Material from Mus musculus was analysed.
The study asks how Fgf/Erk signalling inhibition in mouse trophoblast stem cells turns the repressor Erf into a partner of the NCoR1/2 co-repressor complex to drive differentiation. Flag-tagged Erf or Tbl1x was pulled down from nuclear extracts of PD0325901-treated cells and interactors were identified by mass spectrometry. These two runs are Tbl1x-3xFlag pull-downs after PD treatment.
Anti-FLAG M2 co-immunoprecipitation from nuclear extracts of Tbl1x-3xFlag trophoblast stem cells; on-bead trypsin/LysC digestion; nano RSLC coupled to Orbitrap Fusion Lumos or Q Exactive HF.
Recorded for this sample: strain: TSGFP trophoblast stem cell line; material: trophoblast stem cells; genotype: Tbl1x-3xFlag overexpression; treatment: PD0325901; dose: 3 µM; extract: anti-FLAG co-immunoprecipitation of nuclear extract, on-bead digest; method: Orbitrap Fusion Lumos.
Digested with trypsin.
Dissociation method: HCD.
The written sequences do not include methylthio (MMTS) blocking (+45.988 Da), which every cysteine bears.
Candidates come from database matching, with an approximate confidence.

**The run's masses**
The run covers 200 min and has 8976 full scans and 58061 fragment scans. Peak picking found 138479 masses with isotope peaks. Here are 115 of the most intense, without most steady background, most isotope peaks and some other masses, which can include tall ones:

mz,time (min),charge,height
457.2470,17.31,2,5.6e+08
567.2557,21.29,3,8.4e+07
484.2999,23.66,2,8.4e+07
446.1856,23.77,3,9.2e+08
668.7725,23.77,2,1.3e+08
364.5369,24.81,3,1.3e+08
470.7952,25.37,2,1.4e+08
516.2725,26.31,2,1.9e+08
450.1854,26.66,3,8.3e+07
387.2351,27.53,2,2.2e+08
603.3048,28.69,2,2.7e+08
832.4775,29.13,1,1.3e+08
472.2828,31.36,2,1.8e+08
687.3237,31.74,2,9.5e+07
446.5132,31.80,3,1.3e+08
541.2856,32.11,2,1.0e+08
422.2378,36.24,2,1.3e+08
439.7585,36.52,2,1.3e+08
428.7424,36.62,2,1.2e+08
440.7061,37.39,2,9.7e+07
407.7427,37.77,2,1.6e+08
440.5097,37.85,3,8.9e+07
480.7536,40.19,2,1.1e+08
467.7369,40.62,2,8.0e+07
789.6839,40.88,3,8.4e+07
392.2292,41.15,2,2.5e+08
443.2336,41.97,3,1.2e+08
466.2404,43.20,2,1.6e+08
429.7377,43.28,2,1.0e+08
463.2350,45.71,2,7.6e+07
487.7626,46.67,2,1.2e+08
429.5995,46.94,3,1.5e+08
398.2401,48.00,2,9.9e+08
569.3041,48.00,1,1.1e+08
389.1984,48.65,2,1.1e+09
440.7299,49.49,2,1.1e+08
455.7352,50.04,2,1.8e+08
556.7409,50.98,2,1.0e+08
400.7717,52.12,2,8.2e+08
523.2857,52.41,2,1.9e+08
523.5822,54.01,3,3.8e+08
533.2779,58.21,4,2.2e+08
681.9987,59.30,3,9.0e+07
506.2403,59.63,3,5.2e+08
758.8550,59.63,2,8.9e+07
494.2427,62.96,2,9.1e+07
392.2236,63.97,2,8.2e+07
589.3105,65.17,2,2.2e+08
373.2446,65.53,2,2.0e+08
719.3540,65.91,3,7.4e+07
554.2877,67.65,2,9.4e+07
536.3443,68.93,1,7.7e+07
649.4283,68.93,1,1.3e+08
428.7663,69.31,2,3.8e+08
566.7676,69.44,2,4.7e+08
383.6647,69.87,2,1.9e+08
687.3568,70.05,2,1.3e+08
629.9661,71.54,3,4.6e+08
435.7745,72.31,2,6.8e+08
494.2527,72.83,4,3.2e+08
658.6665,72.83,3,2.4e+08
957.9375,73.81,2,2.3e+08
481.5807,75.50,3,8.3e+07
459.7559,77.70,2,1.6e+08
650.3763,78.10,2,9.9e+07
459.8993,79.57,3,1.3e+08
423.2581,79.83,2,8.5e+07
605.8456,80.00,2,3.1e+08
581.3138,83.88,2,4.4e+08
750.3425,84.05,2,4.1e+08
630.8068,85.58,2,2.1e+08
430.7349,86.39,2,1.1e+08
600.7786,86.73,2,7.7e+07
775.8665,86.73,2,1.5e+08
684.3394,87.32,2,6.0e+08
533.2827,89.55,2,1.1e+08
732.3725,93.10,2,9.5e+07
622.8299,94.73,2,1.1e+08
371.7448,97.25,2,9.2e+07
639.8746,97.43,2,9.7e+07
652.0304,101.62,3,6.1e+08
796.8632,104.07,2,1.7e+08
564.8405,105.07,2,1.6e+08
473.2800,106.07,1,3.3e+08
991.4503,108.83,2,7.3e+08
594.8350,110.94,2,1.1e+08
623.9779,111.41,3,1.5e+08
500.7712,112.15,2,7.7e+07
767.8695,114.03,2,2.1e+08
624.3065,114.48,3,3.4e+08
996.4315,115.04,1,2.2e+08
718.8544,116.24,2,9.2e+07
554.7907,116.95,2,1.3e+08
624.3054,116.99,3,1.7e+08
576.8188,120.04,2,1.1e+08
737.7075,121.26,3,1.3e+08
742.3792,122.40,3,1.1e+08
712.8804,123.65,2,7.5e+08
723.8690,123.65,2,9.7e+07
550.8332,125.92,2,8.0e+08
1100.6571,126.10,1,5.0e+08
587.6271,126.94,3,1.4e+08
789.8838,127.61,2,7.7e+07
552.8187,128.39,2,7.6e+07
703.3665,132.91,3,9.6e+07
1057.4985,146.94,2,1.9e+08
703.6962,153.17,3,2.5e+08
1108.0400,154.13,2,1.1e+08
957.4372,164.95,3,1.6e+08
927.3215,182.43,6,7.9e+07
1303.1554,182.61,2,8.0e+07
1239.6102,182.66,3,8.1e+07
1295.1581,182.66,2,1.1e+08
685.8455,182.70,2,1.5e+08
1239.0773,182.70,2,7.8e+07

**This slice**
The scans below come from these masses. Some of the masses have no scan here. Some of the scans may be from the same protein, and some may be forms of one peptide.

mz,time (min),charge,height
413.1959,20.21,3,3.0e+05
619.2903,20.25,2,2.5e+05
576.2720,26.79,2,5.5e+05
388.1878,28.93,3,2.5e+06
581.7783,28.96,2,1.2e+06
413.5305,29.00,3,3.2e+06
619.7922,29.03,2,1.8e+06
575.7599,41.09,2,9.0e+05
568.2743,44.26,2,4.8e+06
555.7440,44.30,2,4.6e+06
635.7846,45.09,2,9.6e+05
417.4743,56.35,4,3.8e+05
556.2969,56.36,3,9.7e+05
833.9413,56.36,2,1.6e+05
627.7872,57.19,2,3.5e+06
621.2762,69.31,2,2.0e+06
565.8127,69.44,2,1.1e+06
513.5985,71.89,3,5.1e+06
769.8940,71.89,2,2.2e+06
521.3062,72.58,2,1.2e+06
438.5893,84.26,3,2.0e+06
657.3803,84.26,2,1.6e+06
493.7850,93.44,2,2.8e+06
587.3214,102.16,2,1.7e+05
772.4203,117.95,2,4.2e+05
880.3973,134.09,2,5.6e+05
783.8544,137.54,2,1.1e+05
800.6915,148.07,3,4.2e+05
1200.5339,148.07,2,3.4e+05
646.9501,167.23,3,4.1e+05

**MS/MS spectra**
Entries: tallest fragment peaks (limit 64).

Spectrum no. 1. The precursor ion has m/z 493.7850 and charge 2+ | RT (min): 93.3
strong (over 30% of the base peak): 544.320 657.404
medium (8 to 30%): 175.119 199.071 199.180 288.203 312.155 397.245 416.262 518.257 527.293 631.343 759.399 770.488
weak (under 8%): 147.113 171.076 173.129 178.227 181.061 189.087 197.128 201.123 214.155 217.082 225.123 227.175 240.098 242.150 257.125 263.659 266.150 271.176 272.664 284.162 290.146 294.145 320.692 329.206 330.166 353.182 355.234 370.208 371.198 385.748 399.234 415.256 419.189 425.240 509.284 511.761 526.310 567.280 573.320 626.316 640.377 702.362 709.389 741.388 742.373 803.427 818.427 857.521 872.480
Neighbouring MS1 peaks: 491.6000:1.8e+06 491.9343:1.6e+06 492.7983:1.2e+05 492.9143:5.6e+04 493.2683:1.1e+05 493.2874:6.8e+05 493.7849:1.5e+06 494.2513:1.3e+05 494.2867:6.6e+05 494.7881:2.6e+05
Leading candidate: ESLIQQLR
Conf.: 0.75
Close rivals: ESLLQQLR (0.25)
The I/L forms fit the peaks equally well.
Protein: Kinesin-like protein KIF20B (Kif20b, Q80WE4) (or a close relative)
Interpreted peaks (best match): int SL-CO = 173.129, y1 = 175.119, a2 = 189.087, b2-H2O = 199.071, int SL = 201.123, int IQ-CO = 214.155, b2 = 217.082, int IQ = 242.150, int QQ = 257.125, y2-NH3 = 271.176, y4++ = 272.664, y2 = 288.203, b3-H2O = 312.155, y5-NH3++ = 320.692, y5++ = 329.206, b3 = 330.166, int IQQ = 370.208, y6++ = 385.748, y3-NH3 = 399.234, y3 = 416.262, b4-H2O = 425.240, y4-H2O = 526.310, y4-NH3 = 527.293, y4 = 544.320, y5-NH3 = 640.377, y5 = 657.404, y6 = 770.488, y7 = 857.521
Another precursor seems to contribute: LLQLVEDR (2+, m/z 493.29): b2 = 227.175, y2 = 290.146, b3 = 355.234, y3 = 419.189, y4 = 518.257, y5 = 631.343, y6 = 759.399, y7 = 872.480

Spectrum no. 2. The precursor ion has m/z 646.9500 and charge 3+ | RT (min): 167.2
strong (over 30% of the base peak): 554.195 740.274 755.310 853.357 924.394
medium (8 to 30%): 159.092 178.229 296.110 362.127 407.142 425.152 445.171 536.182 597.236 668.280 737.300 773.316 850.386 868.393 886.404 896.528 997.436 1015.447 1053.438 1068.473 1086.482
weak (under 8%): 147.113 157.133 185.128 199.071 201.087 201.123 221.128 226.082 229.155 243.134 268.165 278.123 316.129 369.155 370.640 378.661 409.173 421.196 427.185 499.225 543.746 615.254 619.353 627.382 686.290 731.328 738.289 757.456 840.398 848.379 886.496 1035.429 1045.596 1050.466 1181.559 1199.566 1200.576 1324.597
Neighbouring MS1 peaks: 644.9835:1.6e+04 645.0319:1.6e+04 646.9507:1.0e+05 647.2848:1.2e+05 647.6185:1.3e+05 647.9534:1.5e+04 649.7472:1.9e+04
Leading candidate: ENSFHASIEAIWEECK
Conf.: 0.99
Close rivals: nothing close
Protein: Kinesin-like protein KIF20B (Kif20b, Q80WE4)
Interpreted peaks: y1 = 147.113, int AI-CO = 157.133, Imm-W = 159.092, int AI = 185.128, int EA = 201.087, int SI = 201.123, b2-H2O = 226.082, int IE = 243.134, y2 = 296.110, int WE = 316.129, y5-NH3++ = 362.127, y5++ = 370.640, y3-H2O = 407.142, y3 = 425.152, y6++ = 427.185, int WEE = 445.171, b9-H2O++ = 499.225, y4-H2O = 536.182, b10++ = 543.746, y4 = 554.195, b5-H2O = 597.236, b5 = 615.254, b6-H2O = 668.280, b6 = 686.290, y12++ = 731.328, y5 = 740.274, b7-H2O = 755.310, b7 = 773.316, y14++ = 848.379, y6 = 853.357, b8-H2O = 868.393, b8 = 886.404, y7 = 924.394, b9-H2O = 997.436, b9 = 1015.447, y8-H2O = 1035.429, y8 = 1053.438, b10-H2O = 1068.473, b10 = 1086.482, b11-H2O = 1181.559, b11 = 1199.566, b11 iso1 = 1200.576, y11 = 1324.597

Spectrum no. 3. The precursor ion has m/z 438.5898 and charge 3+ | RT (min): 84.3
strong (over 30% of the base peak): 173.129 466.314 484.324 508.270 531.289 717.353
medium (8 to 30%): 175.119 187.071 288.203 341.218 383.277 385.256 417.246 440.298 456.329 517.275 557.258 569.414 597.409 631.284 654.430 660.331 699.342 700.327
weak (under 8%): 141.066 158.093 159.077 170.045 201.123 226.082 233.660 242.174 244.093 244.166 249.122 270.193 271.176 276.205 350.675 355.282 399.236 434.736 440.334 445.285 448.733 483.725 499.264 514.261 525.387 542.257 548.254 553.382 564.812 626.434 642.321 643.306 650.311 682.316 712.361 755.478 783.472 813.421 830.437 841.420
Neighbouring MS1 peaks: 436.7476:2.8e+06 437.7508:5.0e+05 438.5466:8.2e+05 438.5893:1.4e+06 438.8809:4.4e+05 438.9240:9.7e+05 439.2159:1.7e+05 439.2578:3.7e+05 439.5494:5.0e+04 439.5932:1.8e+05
Leading candidate: RLLTIGENELR
Conf.: 0.99
Close rivals: nothing close
Protein: Kinesin-like protein KIF20B (Kif20b, Q80WE4)
Interpreted peaks: y1-NH3 = 158.093, int GE-CO = 159.077, y1 = 175.119, int GE = 187.071, int EN-H2O = 226.082, b4-H2O++ = 233.660, int EN = 244.093, b2 = 270.193, y2-NH3 = 271.176, y2 = 288.203, a3 = 355.282, b3 = 383.277, y3-H2O = 399.236, y3 = 417.246, a4 = 456.329, b4-H2O = 466.314, b4 = 484.324, y4-NH3 = 514.261, y4 = 531.289, a5 = 569.414, b5 = 597.409, a6 = 626.434, y5-H2O = 642.321, y5-NH3 = 643.306, b6 = 654.430, y5 = 660.331, y6-H2O = 699.342, y6-NH3 = 700.327, y6 = 717.353, a7 = 755.478, b7 = 783.472, y7 = 830.437

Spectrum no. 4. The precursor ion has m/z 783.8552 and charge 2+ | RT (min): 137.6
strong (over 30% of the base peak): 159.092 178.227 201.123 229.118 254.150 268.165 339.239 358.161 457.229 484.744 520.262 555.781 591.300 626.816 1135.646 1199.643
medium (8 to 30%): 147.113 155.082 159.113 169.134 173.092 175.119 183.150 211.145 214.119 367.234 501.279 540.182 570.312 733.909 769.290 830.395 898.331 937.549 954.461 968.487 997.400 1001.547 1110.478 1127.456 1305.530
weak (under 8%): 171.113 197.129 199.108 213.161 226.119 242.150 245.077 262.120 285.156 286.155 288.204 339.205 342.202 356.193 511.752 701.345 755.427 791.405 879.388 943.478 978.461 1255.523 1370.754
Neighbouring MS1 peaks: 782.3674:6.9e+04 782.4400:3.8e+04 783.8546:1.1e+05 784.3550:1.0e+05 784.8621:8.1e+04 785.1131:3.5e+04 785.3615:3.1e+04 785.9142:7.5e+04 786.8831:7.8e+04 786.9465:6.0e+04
Leading candidate: DLEVIVETQKDEC
Conf.: 0.99
Close rivals: nothing close
Protein: Kinesin-like protein KIF20B (Kif20b, Q80WE4)
Interpreted peaks: a2 = 201.123, b2 = 229.118, int LEV = 342.202, b3 = 358.161, b4 = 457.229, y4 = 540.182, b5 = 570.312, b11-H2O++ = 626.816, y6 = 769.290, y7 = 898.331, y8 = 997.400, y9 = 1110.478

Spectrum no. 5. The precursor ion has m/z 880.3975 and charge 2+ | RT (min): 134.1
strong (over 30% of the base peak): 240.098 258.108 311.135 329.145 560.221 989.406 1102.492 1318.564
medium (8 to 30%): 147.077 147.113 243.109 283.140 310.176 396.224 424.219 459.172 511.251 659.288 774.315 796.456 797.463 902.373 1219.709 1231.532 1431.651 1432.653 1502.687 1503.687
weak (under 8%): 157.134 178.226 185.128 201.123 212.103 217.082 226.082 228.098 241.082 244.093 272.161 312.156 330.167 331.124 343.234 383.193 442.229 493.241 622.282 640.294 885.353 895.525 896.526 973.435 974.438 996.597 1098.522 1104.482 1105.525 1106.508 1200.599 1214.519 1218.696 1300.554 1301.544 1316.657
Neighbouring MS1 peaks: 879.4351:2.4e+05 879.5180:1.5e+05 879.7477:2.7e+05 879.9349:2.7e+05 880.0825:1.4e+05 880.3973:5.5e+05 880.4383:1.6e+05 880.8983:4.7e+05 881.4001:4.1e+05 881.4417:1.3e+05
Leading candidate: EQALSELSQDVTCYK
Conf.: 0.99
Close rivals: nothing close
Protein: Kinesin-like protein KIF20B (Kif20b, Q80WE4)
Interpreted peaks: y1 = 147.113, int AL-CO = 157.134, int AL = 185.128, int LS = 201.123, int SE = 217.082, b2-H2O = 240.098, b2-NH3 = 241.082, int QD = 244.093, b2 = 258.108, int ALS = 272.161, y2 = 310.176, b3-H2O = 311.135, int LSE-H2O = 312.156, b3 = 329.145, int LSE = 330.167, int SQD = 331.124, b4-H2O = 424.219, b4 = 442.229, y3 = 459.172, b5-H2O = 511.251, y4 = 560.221, b6-H2O = 640.294, y5 = 659.288, y6 = 774.315, y7-NH3 = 885.353, y7 = 902.373, y8 = 989.406, y9 = 1102.492, y10 = 1231.532, y11-H2O = 1300.554, y11-NH3 = 1301.544, y11 = 1318.564, y12 = 1431.651, y12 iso1 = 1432.653, y13 = 1502.687, y13 iso1 = 1503.687

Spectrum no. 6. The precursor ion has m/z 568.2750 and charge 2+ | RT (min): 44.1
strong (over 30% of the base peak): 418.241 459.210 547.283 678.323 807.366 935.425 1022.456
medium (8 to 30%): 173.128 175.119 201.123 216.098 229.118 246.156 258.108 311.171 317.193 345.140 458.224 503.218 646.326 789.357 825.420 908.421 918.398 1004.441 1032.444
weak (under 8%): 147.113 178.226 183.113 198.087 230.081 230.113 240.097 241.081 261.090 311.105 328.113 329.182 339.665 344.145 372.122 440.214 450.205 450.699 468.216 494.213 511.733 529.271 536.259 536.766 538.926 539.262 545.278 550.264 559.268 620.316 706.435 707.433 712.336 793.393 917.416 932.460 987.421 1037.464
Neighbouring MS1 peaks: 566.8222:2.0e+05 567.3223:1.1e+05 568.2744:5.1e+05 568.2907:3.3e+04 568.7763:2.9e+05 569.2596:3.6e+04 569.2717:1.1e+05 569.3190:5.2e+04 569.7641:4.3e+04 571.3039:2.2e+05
Leading candidate: LSQEMETAAR
Conf.: 0.99
Close rivals: nothing close
Protein: Kinesin-like protein KIF20B (Kif20b, Q80WE4)
Interpreted peaks: a2 = 173.128, y1 = 175.119, b2-H2O = 183.113, int SQ-H2O = 198.087, b2 = 201.123, int SQ = 216.098, int QE-CO = 230.113, int QE-H2O = 240.097, y2 = 246.156, int QE = 258.108, int EM = 261.090, b3-H2O = 311.171, y3 = 317.193, b3 = 329.182, y6++ = 339.665, int SQE = 345.140, y4 = 418.241, b4-H2O = 440.214, b4 = 458.224, y8-H2O++ = 459.210, y8++ = 468.216, y9-NH3++ = 503.218, y9++ = 511.733, y5-H2O = 529.271, y5 = 547.283, parent-H2O++ = 559.268, y6 = 678.323, y7-H2O = 789.357, y7 = 807.366, y8-H2O = 917.416, y8-NH3 = 918.398, y8 = 935.425, y9-H2O = 1004.441, y9 = 1022.456
Another precursor seems to contribute: VEDFTQNQR (2+, m/z 568.77): b2 = 229.118, b3 = 344.145, y4 = 545.278, y5 = 646.326, y6 = 793.393, y7 = 908.421, y8 = 1037.464

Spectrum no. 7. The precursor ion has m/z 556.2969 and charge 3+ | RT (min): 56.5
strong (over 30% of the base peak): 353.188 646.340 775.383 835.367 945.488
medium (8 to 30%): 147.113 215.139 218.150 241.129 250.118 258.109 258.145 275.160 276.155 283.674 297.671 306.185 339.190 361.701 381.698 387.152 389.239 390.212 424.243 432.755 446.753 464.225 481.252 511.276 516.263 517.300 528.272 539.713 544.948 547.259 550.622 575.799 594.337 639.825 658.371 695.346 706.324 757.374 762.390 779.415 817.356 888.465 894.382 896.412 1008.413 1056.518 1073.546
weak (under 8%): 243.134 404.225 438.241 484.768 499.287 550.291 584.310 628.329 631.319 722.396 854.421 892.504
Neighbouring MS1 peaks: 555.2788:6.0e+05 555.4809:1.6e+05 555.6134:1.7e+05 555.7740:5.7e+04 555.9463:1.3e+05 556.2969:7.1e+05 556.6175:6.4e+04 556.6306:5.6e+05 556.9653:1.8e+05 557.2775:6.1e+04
Leading candidate: KSHQIQGLEEQIEK
Conf.: 0.99
Close rivals: nothing close
Protein: Kinesin-like protein KIF20B (Kif20b, Q80WE4)
Interpreted peaks: y1 = 147.113, int LE-CO = 215.139, b4++ = 241.129, int LE = 243.134, int EQ = 258.109, y2-H2O = 258.145, y2 = 276.155, b5++ = 297.671, b6++ = 361.701, b7-NH3++ = 381.698, int EEQ = 387.152, y3 = 389.239, b7++ = 390.212, b8-NH3++ = 438.241, b8++ = 446.753, b4-NH3 = 464.225, b4 = 481.252, y4-H2O = 499.287, b9++ = 511.276, y4 = 517.300, y9-H2O++ = 528.272, parent-H2O+++ = 550.291, parent-NH3+++ = 550.622, b10++ = 575.799, b5 = 594.337, y5-H2O = 628.329, b11++ = 639.825, y5 = 646.340, b6 = 722.396, y6-H2O = 757.374, b7-NH3 = 762.390, y6 = 775.383, b7 = 779.415, y7 = 888.465, b8 = 892.504, y8 = 945.488, y9-NH3 = 1056.518, y9 = 1073.546

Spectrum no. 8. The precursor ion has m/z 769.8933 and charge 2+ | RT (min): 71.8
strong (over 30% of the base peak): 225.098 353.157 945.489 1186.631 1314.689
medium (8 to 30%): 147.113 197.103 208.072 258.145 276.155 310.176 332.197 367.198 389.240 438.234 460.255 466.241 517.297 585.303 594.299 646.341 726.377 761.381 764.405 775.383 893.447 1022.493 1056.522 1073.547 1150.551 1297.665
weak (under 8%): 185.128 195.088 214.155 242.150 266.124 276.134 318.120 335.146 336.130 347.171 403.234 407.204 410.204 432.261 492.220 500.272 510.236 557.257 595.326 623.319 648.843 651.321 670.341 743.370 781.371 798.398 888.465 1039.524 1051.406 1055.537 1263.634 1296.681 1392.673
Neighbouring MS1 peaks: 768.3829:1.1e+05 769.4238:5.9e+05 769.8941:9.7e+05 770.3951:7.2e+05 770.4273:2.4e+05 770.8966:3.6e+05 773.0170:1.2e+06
Compared with scan 7, the neutral mass is about 128.10 Da lighter. Recurring here: scan 7's y2, y3, y4, y5, y6, y7, y8 and y9. Shifted by that mass: that scan's b4 to 353.157 (b3 here), b5 to 466.241 (b4 here), b6 to 594.299 (b5 here), b7 to 651.321 (b6 here), b8 to 764.405 (b7 here).
Leading candidate: SHQIQGLEEQIEK
Conf.: 0.99
Close rivals: nothing close
Protein: Kinesin-like protein KIF20B (Kif20b, Q80WE4)
Interpreted peaks: y1 = 147.113, a2 = 197.103, int QI-CO = 214.155, b2 = 225.098, int QI = 242.150, y2-H2O = 258.145, int HQ = 266.124, y2 = 276.155, b3-H2O = 335.146, b3-NH3 = 336.130, b3 = 353.157, y3 = 389.240, b4 = 466.241, y4-NH3 = 500.272, y4 = 517.297, y10-NH3++ = 585.303, b5 = 594.299, b11-H2O++ = 623.319, y5 = 646.341, y11-H2O++ = 648.843, b6 = 651.321, y12++ = 726.377, parent-NH3++ = 761.381, b7 = 764.405, y6 = 775.383, y7 = 888.465, b8 = 893.447, y8 = 945.489, b9 = 1022.493, y9-H2O = 1055.537, y9-NH3 = 1056.522, y9 = 1073.547, b10 = 1150.551, y10 = 1186.631, b11 = 1263.634, y11-H2O = 1296.681, y11-NH3 = 1297.665, y11 = 1314.689, b12 = 1392.673

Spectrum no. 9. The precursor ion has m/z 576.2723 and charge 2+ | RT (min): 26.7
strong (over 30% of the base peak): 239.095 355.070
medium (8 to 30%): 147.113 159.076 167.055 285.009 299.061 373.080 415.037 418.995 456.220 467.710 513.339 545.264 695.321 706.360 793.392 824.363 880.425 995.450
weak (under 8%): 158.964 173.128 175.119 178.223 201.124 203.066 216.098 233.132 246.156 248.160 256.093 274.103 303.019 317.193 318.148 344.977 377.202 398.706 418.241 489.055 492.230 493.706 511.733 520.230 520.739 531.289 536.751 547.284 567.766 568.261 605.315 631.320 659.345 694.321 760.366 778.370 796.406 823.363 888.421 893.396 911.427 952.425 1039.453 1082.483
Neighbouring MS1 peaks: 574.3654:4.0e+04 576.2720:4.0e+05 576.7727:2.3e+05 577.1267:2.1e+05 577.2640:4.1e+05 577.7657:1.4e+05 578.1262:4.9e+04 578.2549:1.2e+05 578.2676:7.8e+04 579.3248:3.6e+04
Against scan 6, the neutral mass is about 15.99 Da heavier. Recurring here: that scan's b2, y1, y2, y3, y4 and y5. Shifted by that mass: that scan's y6 to 694.321, y7 to 823.363.
Leading candidate: LSQEM[+15.9949]ETAAR
Conf.: 0.90
Close rivals: nothing close
Protein: Kinesin-like protein KIF20B (Kif20b, Q80WE4)
Interpreted peaks: a2 = 173.128, y1 = 175.119, b2 = 201.124, y2 = 246.156, y3 = 317.193, y4 = 418.241, y5 = 547.284, y6 = 694.321, y7 = 823.363

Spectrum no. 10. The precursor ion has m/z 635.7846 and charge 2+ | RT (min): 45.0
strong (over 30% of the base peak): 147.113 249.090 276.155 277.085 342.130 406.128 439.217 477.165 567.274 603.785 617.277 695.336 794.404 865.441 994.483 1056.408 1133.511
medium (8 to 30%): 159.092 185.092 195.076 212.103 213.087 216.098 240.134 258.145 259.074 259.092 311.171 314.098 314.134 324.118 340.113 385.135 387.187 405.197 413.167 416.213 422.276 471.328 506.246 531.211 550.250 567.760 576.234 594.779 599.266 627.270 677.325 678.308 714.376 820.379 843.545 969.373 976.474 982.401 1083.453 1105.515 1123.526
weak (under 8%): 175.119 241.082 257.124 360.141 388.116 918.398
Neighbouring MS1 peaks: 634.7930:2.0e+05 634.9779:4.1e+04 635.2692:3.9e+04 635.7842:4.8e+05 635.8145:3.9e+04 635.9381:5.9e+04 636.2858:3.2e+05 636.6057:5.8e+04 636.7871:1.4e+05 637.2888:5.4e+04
Leading candidate: M[+15.9949]EEAVQQYEK
Conf.: 0.99
Close rivals: nothing close
Protein: Kinesin-like protein KIF20B (Kif20b, Q80WE4)
Interpreted peaks: y1 = 147.113, b2-CH4SO = 213.087, int EE-H2O = 241.082, a2 = 249.090, int QQ = 257.124, y2-H2O = 258.145, b2-H2O = 259.074, int EE = 259.092, y2 = 276.155, b2 = 277.085, b3-CH4SO = 342.130, b3-H2O = 388.116, b3 = 406.128, b4-CH4SO = 413.167, y3 = 439.217, b4 = 477.165, y4-NH3 = 550.250, y4 = 567.274, b5 = 576.234, parent-CH4SO++ = 603.785, parent-NH3++ = 627.270, y5-H2O = 677.325, y5-NH3 = 678.308, y5 = 695.336, y6 = 794.404, y7 = 865.441, y8-H2O = 976.474, y8 = 994.483, y9-H2O = 1105.515, y9 = 1123.526

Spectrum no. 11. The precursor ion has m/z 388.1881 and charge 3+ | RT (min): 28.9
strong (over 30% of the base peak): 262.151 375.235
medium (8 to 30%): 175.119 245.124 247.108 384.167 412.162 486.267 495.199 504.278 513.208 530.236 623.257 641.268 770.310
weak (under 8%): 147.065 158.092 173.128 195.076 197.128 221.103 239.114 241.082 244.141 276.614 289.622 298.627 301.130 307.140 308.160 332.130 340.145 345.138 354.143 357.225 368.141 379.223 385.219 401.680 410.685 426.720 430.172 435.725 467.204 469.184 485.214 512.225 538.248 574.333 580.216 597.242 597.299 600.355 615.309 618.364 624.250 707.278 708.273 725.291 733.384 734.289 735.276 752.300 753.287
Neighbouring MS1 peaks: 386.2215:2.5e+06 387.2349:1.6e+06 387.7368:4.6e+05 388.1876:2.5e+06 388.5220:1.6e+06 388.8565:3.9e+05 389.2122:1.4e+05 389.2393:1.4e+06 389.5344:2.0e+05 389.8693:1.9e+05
Leading candidate: EYHTQEISR
Conf.: 0.99
Close rivals: nothing close
Protein: Kinesin-like protein KIF20B (Kif20b, Q80WE4)
Interpreted peaks: y1-NH3 = 158.092, y1 = 175.119, int HT-H2O = 221.103, int HT = 239.114, y2-H2O = 244.141, y2-NH3 = 245.124, y2 = 262.151, int YH = 301.130, y5-NH3++ = 308.160, y3-H2O = 357.225, y3 = 375.235, b3-H2O = 412.162, y7-H2O++ = 426.720, b3 = 430.172, y7++ = 435.725, y4-H2O = 486.267, y4 = 504.278, b4-H2O = 513.208, int YHTQ = 530.236, y5-NH3 = 615.309, b5-H2O = 641.268, y6 = 733.384, b6-H2O = 770.310

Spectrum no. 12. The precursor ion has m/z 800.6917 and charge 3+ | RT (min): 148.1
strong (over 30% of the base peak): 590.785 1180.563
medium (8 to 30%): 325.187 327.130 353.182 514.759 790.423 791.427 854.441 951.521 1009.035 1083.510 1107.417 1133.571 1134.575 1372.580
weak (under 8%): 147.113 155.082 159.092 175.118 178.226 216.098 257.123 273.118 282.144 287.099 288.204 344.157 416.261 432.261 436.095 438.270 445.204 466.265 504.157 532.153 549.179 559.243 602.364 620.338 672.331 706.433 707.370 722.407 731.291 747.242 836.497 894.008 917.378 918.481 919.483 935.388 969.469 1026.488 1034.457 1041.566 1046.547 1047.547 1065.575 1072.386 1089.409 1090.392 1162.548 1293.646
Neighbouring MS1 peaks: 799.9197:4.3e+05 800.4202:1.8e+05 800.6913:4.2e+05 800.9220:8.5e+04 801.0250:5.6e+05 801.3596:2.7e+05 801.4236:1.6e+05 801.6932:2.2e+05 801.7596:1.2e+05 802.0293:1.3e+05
Leading candidate: GDNCLNTSQQLPGGDFSSTWVK
Conf.: 0.99
Close rivals: nothing close
Protein: Kinesin-like protein KIF20B (Kif20b, Q80WE4)
Interpreted peaks: y1 = 147.113, int PG = 155.082, Imm-W = 159.092, int NT = 216.098, int QQ = 257.123, b3 = 287.099, int LPGG = 325.187, int PGGD = 327.130, int SQQ = 344.157, y3 = 432.261, b4 = 436.095, int TSQQ = 445.204, b5-NH3 = 532.153, b5 = 549.179, y11++ = 590.785, y5 = 620.338, y6 = 707.370, b7-NH3 = 747.242, y7 = 854.441, y8 = 969.469, y9 = 1026.488, y10 = 1083.510, b10-H2O = 1089.409, b10-NH3 = 1090.392, b10 = 1107.417, y11-H2O = 1162.548, y11 = 1180.563, y12 = 1293.646

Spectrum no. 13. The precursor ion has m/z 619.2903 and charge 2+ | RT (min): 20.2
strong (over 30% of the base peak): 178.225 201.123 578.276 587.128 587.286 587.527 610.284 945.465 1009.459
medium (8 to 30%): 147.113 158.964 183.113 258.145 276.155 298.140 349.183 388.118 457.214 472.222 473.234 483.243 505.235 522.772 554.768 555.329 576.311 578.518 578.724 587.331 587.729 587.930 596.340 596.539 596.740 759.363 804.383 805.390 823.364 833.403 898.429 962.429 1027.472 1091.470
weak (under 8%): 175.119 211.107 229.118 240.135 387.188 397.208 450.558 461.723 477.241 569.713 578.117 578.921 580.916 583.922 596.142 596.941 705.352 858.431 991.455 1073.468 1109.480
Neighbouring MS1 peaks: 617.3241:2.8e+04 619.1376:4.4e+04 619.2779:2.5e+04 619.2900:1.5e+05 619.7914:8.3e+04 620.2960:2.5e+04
Leading candidate: EVSVM[+15.9949]RDEEK
Conf.: 0.99
Close rivals: nothing close
Protein: Kinesin-like protein KIF20B (Kif20b, Q80WE4)
Interpreted peaks: y1 = 147.113, a2 = 201.123, b2-H2O = 211.107, b2 = 229.118, y2-H2O = 258.145, y2 = 276.155, b3-H2O = 298.140, y3-H2O = 387.188, b4-H2O = 397.208, y7++ = 461.723, y8-CH4SO++ = 473.234, y8++ = 505.235, y9-CH4SO++ = 522.772, y9++ = 554.768, parent-H2O++ = 610.284, y6-CH4SO = 759.363, y6 = 823.364, y7-CH4SO = 858.431, b8-CH4SO = 898.429, y8-CH4SO = 945.465, b8 = 962.429, y8-H2O = 991.455, y8 = 1009.459, b9-CH4SO = 1027.472, b9-H2O = 1073.468, b9 = 1091.470

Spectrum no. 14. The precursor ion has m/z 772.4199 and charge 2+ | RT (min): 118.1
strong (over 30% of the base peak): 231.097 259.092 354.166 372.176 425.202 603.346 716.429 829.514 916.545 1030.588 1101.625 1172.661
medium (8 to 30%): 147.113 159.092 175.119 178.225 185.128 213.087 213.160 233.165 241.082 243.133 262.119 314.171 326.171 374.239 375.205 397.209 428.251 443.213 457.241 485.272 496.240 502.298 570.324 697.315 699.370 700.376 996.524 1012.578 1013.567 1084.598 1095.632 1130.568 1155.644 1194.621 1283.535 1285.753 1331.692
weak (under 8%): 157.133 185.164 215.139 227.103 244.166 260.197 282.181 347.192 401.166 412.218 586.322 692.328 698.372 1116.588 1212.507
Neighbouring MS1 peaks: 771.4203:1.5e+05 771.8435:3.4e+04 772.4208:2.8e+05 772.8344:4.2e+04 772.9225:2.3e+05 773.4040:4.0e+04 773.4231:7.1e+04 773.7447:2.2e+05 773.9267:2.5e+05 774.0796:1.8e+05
Leading candidate: EELAANSILTQNLK
Conf.: 0.99
Close rivals: nothing close
Protein: Kinesin-like protein KIF20B (Kif20b, Q80WE4)
Interpreted peaks: y1 = 147.113, int LA-CO = 157.133, int LA = 185.128, int LT = 215.139, a2 = 231.097, b2-H2O = 241.082, int EL = 243.133, b2 = 259.092, y2 = 260.197, int ELA = 314.171, b3-H2O = 354.166, b3 = 372.176, y3 = 374.239, b4-H2O = 425.202, int NSIL = 428.251, b4 = 443.213, int LTQN = 457.241, y4-NH3 = 485.272, b5-H2O = 496.240, y4 = 502.298, y5-NH3 = 586.322, y5 = 603.346, b7-H2O = 697.315, y6 = 716.429, y7 = 829.514, y8 = 916.545, y9-H2O = 1012.578, y9-NH3 = 1013.567, y9 = 1030.588, y10-NH3 = 1084.598, y10 = 1101.625, y11-NH3 = 1155.644, y11 = 1172.661, y12 = 1285.753

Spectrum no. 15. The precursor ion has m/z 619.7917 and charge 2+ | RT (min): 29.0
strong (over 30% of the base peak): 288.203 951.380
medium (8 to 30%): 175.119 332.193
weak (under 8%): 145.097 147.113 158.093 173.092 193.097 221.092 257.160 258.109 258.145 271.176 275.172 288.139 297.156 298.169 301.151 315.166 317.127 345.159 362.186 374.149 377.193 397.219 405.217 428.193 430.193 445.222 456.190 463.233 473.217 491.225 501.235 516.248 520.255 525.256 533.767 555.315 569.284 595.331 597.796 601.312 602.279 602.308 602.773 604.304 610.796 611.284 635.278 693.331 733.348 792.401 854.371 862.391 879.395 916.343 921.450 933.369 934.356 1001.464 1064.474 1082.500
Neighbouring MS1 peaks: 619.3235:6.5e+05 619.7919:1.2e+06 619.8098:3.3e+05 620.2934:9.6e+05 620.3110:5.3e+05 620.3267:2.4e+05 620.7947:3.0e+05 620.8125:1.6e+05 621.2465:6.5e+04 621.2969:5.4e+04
Leading candidate: GYREENSDLR
Conf.: 0.99
Close rivals: nothing close
Protein: Kinesin-like protein KIF20B (Kif20b, Q80WE4)
Interpreted peaks: y1-NH3 = 158.093, y1 = 175.119, a2 = 193.097, b2 = 221.092, y2-NH3 = 271.176, y2 = 288.203, b3 = 377.193, int NSDL = 430.193, y8-NH3++ = 501.235, y5 = 604.304, parent-NH3++ = 611.284, b5 = 635.278, y6 = 733.348, y7 = 862.391, b8-H2O = 933.369, b8-NH3 = 934.356, b8 = 951.380, y8-NH3 = 1001.464, b9 = 1064.474

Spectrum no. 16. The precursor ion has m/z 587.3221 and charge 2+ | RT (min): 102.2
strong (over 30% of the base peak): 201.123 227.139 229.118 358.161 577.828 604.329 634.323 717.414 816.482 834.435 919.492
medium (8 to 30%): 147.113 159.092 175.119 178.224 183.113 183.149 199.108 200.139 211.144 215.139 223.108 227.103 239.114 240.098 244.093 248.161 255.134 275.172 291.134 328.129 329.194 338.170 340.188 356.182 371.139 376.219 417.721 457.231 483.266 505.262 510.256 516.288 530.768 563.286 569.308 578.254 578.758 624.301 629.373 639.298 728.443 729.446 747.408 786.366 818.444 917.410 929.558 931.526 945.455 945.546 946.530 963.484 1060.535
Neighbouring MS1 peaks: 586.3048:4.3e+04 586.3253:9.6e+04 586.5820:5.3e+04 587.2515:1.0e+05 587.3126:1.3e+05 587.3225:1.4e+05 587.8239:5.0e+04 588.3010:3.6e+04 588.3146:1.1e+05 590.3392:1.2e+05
Relative to scan 4, this peptide measures about 393.07 Da lighter. Shared peaks include scan 4's b2, b3 and b4. Moved by the same mass: that scan's y4 to 147.113 (y1 here), y6 to 376.219 (y3 here), y7 to 505.262 (y4 here), y8 to 604.329 (y5 here), y9 to 717.414 (y6 here).
Leading candidate: DLEVIVETQK
Conf.: 0.99
Close rivals: nothing close
Protein: Kinesin-like protein KIF20B (Kif20b, Q80WE4)
Interpreted peaks: y1 = 147.113, a2 = 201.123, b2 = 229.118, y2 = 275.172, b3 = 358.161, y3 = 376.219, b4 = 457.231, y4 = 505.262, y5 = 604.329, y6 = 717.414, y7 = 816.482

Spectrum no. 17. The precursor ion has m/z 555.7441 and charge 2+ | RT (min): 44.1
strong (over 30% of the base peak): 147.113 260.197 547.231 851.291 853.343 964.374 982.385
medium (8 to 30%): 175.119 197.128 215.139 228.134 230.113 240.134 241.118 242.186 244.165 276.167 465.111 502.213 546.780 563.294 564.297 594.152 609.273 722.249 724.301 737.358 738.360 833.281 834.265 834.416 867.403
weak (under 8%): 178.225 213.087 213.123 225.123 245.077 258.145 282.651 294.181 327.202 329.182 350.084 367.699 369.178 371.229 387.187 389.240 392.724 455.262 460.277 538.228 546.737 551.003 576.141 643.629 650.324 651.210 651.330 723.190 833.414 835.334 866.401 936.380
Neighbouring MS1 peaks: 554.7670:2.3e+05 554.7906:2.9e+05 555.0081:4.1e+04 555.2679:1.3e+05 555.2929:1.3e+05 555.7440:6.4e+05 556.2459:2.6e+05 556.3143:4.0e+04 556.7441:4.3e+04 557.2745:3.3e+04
Leading candidate: KEEDCAELK
Conf.: 0.99
Close rivals: nothing close
Protein: Kinesin-like protein KIF20B (Kif20b, Q80WE4)
Interpreted peaks: y1 = 147.113, b2-H2O = 240.134, b2-NH3 = 241.118, y2-H2O = 242.186, int ED = 245.077, b2 = 258.145, y2 = 260.197, int CAE = 350.084, b3-H2O = 369.178, y3-H2O = 371.229, b3 = 387.187, y3 = 389.240, y4 = 460.277, int EDCA = 465.111, b4 = 502.213, parent-H2O++ = 546.737, parent-NH3++ = 547.231, y5 = 609.273, b5 = 651.210, b6 = 722.249, y6 = 724.301, b7-H2O = 833.281, b7-NH3 = 834.265, y7-H2O = 835.334, b7 = 851.291, y7 = 853.343, a8 = 936.380, b8 = 964.374, y8 = 982.385
Another precursor seems to contribute: EIESSPQYR (2+, m/z 554.77): y1 = 175.119, y4 = 563.294, y5 = 650.324, y6 = 737.358, y7 = 866.401

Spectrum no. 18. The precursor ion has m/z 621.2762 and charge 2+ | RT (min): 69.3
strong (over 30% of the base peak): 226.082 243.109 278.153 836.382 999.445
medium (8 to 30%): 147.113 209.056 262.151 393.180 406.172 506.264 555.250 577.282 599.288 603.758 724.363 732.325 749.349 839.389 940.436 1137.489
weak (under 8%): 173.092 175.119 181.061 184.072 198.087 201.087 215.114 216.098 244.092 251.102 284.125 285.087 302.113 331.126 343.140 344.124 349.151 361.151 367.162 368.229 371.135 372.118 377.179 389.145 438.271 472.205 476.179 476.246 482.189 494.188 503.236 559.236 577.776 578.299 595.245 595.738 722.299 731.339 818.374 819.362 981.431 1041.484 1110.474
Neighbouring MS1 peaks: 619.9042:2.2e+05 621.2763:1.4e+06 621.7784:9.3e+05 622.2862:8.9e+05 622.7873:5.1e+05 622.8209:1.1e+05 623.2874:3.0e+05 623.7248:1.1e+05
Leading candidate: NQYSQDLDMK
Conf.: 0.99
Close rivals: nothing close
Protein: Kinesin-like protein KIF20B (Kif20b, Q80WE4)
Interpreted peaks: y1 = 147.113, int SQ-H2O = 198.087, a2 = 215.114, int SQ = 216.098, b2-NH3 = 226.082, b2 = 243.109, int QD = 244.092, int YS = 251.102, y2 = 278.153, int SQD = 331.126, b3-NH3 = 389.145, y3 = 393.180, b3 = 406.172, int QDLD = 472.205, b4-NH3 = 476.179, int YSQD = 494.188, y4 = 506.264, y9-H2O++ = 555.250, y6-H2O = 731.339, y6-NH3 = 732.325, y6 = 749.349, y7-H2O = 818.374, y7-NH3 = 819.362, y7 = 836.382, y8-H2O = 981.431, y8 = 999.445, y9-NH3 = 1110.474

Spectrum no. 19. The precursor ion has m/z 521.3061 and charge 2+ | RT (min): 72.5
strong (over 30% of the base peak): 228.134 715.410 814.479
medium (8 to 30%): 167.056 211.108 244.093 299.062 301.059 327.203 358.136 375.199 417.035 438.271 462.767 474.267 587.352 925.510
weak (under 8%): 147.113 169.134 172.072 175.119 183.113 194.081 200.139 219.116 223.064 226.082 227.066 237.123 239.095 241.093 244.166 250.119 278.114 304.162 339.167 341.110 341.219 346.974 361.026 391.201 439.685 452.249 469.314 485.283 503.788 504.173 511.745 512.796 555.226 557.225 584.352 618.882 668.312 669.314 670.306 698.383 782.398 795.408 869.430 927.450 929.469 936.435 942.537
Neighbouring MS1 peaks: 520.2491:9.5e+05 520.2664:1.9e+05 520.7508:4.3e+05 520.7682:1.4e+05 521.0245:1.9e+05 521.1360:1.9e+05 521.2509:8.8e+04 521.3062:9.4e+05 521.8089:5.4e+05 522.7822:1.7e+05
Leading candidate: VQVQLVAER
Conf.: 0.99
Close rivals: nothing close
Protein: Kinesin-like protein KIF20B (Kif20b, Q80WE4)
Interpreted peaks: y1 = 175.119, a2 = 200.139, b2-NH3 = 211.108, b2 = 228.134, y2 = 304.162, b3 = 327.203, int VQL = 341.219, y3 = 375.199, y8-H2O++ = 462.767, y4 = 474.267, parent-NH3++ = 512.796, y5 = 587.352, y6-NH3 = 698.383, y6 = 715.410, y7 = 814.479, y8-NH3 = 925.510, y8 = 942.537

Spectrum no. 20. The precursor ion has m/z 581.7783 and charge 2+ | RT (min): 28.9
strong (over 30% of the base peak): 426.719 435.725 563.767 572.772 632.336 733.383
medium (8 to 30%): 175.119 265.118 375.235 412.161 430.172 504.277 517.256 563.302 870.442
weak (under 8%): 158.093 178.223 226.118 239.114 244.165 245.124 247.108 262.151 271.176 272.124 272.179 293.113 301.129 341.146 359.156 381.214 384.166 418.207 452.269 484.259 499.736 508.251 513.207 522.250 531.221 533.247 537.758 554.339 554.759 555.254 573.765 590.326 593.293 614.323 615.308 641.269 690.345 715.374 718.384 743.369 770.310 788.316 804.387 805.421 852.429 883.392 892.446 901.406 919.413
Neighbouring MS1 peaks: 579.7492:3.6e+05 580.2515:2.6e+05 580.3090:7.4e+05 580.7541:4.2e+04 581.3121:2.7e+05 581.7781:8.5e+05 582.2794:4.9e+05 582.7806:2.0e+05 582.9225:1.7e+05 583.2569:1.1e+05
Same neutral mass as scan 11, in a different charge state and at about the same time. Shared peaks include scan 11's b3, y1, y2, y3, y4, y6 and y7++.
Leading candidate: EYHTQEISR
Conf.: 0.99
Close rivals: nothing close
Protein: Kinesin-like protein KIF20B (Kif20b, Q80WE4)
Interpreted peaks: y1-NH3 = 158.093, y1 = 175.119, int HT = 239.114, y2-NH3 = 245.124, y2 = 262.151, a2 = 265.118, b2 = 293.113, int YH = 301.129, int TQE-H2O = 341.146, int TQE = 359.156, y3 = 375.235, b3-H2O = 412.161, y7-H2O++ = 426.719, b3 = 430.172, y7++ = 435.725, y4 = 504.277, y8-H2O++ = 508.251, b4-H2O = 513.207, y8++ = 517.256, b4 = 531.221, parent-H2O++ = 572.772, y5-H2O = 614.323, y5-NH3 = 615.308, y5 = 632.336, b5-H2O = 641.269, y6-H2O = 715.374, y6 = 733.383, b6-H2O = 770.310, b6 = 788.316, y7-H2O = 852.429, y7 = 870.442, b7-H2O = 883.392, b7 = 901.406

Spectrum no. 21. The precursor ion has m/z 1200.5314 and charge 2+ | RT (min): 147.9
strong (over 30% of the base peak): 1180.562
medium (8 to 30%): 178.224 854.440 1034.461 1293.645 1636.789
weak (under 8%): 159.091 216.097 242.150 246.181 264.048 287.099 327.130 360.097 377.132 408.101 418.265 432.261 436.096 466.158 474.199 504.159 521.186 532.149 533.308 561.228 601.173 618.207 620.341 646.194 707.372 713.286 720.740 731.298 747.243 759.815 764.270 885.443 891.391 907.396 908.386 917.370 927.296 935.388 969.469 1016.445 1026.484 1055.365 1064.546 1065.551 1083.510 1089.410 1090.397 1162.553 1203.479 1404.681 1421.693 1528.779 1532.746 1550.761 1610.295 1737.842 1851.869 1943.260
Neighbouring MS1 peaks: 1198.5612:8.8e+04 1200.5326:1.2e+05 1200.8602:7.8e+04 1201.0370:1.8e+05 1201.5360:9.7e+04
Same neutral mass as scan 12, at another charge and at about the same time. Recurring here: scan 12's y5, y6, y7, y8, y9, y10, y11 and y12.
Leading candidate: GDNCLNTSQQLPGGDFSSTWVK
Conf.: 0.99
Close rivals: nothing close
Protein: Kinesin-like protein KIF20B (Kif20b, Q80WE4)
Interpreted peaks: Imm-W = 159.091, int NT = 216.097, int QL = 242.150, y2 = 246.181, int NC = 264.048, b3 = 287.099, int PGGD = 327.130, int NCL = 377.132, a4 = 408.101, y3 = 432.261, b4 = 436.096, int PGGDF = 474.199, b5-NH3 = 532.149, y4 = 533.308, int PGGDFS = 561.228, y5 = 620.341, b6-NH3 = 646.194, y6 = 707.372, b7-NH3 = 747.243, b7 = 764.270, y7 = 854.440, y8 = 969.469, y9 = 1026.484, y10 = 1083.510, b10-H2O = 1089.410, b10-NH3 = 1090.397, y11-H2O = 1162.553, y11 = 1180.562, b11-NH3 = 1203.479, y12 = 1293.645, y13-NH3 = 1404.681, y13 = 1421.693, y14-NH3 = 1532.746, y15 = 1636.789, y16 = 1737.842

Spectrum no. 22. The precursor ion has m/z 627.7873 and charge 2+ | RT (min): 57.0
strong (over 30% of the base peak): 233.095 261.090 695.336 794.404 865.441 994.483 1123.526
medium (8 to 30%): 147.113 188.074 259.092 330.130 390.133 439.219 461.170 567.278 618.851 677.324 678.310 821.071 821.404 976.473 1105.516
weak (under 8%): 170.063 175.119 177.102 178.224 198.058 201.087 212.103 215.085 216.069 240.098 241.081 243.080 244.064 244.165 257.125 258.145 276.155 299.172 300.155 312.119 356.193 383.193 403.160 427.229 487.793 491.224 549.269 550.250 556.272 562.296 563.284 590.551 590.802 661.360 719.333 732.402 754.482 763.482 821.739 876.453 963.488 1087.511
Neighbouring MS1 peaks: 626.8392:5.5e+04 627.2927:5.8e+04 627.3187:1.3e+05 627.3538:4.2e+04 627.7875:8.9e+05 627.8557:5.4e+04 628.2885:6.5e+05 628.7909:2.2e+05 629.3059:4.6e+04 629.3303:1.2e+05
Relative to scan 10, the neutral mass is about 15.99 Da lighter. Shared peaks include that scan's y2, y3, y4, y5, y6, y7, y8 and y9. Moved by the same mass: scan 10's b2 to 261.090, b3 to 390.133, b4 to 461.170.
Leading candidate: MEEAVQQYEK
Conf.: 0.99
Close rivals: nothing close
Protein: Kinesin-like protein KIF20B (Kif20b, Q80WE4)
Interpreted peaks: y1 = 147.113, int EA = 201.087, a2 = 233.095, int EE-H2O = 241.081, b2-H2O = 243.080, int QQ = 257.125, y2-H2O = 258.145, int EE = 259.092, b2 = 261.090, y2 = 276.155, int AVQ = 299.172, int EAV = 300.155, int EEA-H2O = 312.119, int EEA = 330.130, int VQQ = 356.193, b3 = 390.133, int AVQQ = 427.229, y3 = 439.219, b4 = 461.170, y4-H2O = 549.269, y4-NH3 = 550.250, y4 = 567.278, y5-H2O = 677.324, y5-NH3 = 678.310, y5 = 695.336, y6 = 794.404, y7 = 865.441, y8-H2O = 976.473, y8 = 994.483, y9-H2O = 1105.516, y9 = 1123.526

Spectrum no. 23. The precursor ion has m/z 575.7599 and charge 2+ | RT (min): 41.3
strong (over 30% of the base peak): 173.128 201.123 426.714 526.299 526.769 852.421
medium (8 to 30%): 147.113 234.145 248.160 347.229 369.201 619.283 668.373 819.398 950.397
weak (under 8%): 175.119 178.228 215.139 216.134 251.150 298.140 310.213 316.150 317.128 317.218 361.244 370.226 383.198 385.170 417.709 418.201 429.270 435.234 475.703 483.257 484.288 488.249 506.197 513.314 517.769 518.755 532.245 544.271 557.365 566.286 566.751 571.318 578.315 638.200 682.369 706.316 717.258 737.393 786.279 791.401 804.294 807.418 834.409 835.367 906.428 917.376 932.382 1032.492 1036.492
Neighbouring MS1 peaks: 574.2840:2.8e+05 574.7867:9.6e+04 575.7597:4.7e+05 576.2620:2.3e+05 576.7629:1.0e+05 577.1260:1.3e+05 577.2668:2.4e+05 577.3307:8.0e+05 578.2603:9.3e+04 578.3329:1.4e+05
Leading candidate: SLDS[+79.9663]PSHISK
Conf.: 0.99
Close rivals: nothing close
Protein: Kinesin-like protein KIF20B (Kif20b, Q80WE4)
Interpreted peaks: y1 = 147.113, a2 = 173.128, b2 = 201.123, y2-H2O = 216.134, y2 = 234.145, int HI = 251.150, b3-H2O = 298.140, b3 = 316.150, y3 = 347.229, y7-H3PO4++ = 369.201, b4-H3PO4 = 385.170, y8-H3PO4++ = 426.714, int PSHI = 435.234, y8++ = 475.703, y9-H3PO4++ = 483.257, y4 = 484.288, parent-H3PO4++ = 526.769, y9++ = 532.245, parent-H2O++ = 566.751, y5 = 571.318, y6 = 668.373, b7-H3PO4 = 706.316, y7-H3PO4 = 737.393, b7-H2O = 786.279, b7 = 804.294, b8-H3PO4 = 819.398, y7 = 835.367, y8-H3PO4 = 852.421, b9-H3PO4 = 906.428, b8 = 917.376, y8-H2O = 932.382, y8 = 950.397

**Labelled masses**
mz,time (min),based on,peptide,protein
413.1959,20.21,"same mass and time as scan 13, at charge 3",EVSVM[+15.9949]RDEEK,Kif20b
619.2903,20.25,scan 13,EVSVM[+15.9949]RDEEK,Kif20b
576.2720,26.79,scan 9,LSQEM[+15.9949]ETAAR,Kif20b
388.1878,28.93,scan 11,EYHTQEISR,Kif20b
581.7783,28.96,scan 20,EYHTQEISR,Kif20b
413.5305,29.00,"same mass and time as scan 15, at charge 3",GYREENSDLR,Kif20b
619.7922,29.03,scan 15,GYREENSDLR,Kif20b
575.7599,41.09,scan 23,SLDS[+79.9663]PSHISK,Kif20b
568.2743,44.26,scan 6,LSQEMETAAR,Kif20b
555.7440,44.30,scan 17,KEEDCAELK,Kif20b
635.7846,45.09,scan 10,M[+15.9949]EEAVQQYEK,Kif20b
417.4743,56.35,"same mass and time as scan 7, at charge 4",KSHQIQGLEEQIEK,Kif20b
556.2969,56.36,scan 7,KSHQIQGLEEQIEK,Kif20b
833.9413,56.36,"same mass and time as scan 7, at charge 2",KSHQIQGLEEQIEK,Kif20b
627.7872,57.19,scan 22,MEEAVQQYEK,Kif20b
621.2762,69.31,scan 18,NQYSQDLDMK,Kif20b
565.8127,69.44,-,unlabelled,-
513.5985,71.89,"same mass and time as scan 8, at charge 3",SHQIQGLEEQIEK,Kif20b
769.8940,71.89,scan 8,SHQIQGLEEQIEK,Kif20b
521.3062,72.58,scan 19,VQVQLVAER,Kif20b
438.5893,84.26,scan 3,RLLTIGENELR,Kif20b
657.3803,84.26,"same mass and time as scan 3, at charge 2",RLLTIGENELR,Kif20b
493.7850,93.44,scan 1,ESLIQQLR (I or L uncertain),Kif20b (or a close relative)
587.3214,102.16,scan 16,DLEVIVETQK,Kif20b
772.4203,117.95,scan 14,EELAANSILTQNLK,Kif20b
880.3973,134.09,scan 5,EQALSELSQDVTCYK,Kif20b
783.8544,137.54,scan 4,DLEVIVETQKDEC,Kif20b
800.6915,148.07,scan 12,GDNCLNTSQQLPGGDFSSTWVK,Kif20b
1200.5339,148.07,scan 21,GDNCLNTSQQLPGGDFSSTWVK,Kif20b
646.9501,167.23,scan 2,ENSFHASIEAIWEECK,Kif20b

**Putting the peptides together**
- Scans 1, 2, 3, 4, 5, 6, 7, 8, 9, 10, 11, 12, 13, 14, 15, 16, 17, 18, 19, 20, 21, 22 and 23: 19 peptides of Kinesin-like protein KIF20B (Kif20b, Q80WE4). These scans cover residues 842-852, 917-926, 947-956, 971-1017, 1026-1039, 1046-1055, 1072-1079, 1091-1114, 1119-1131, 1215-1228, 1234-1242, 1258-1267, 1281-1290 and 1306-1315 of its 1774 residues. 1 of the peptides could also come from a close relative.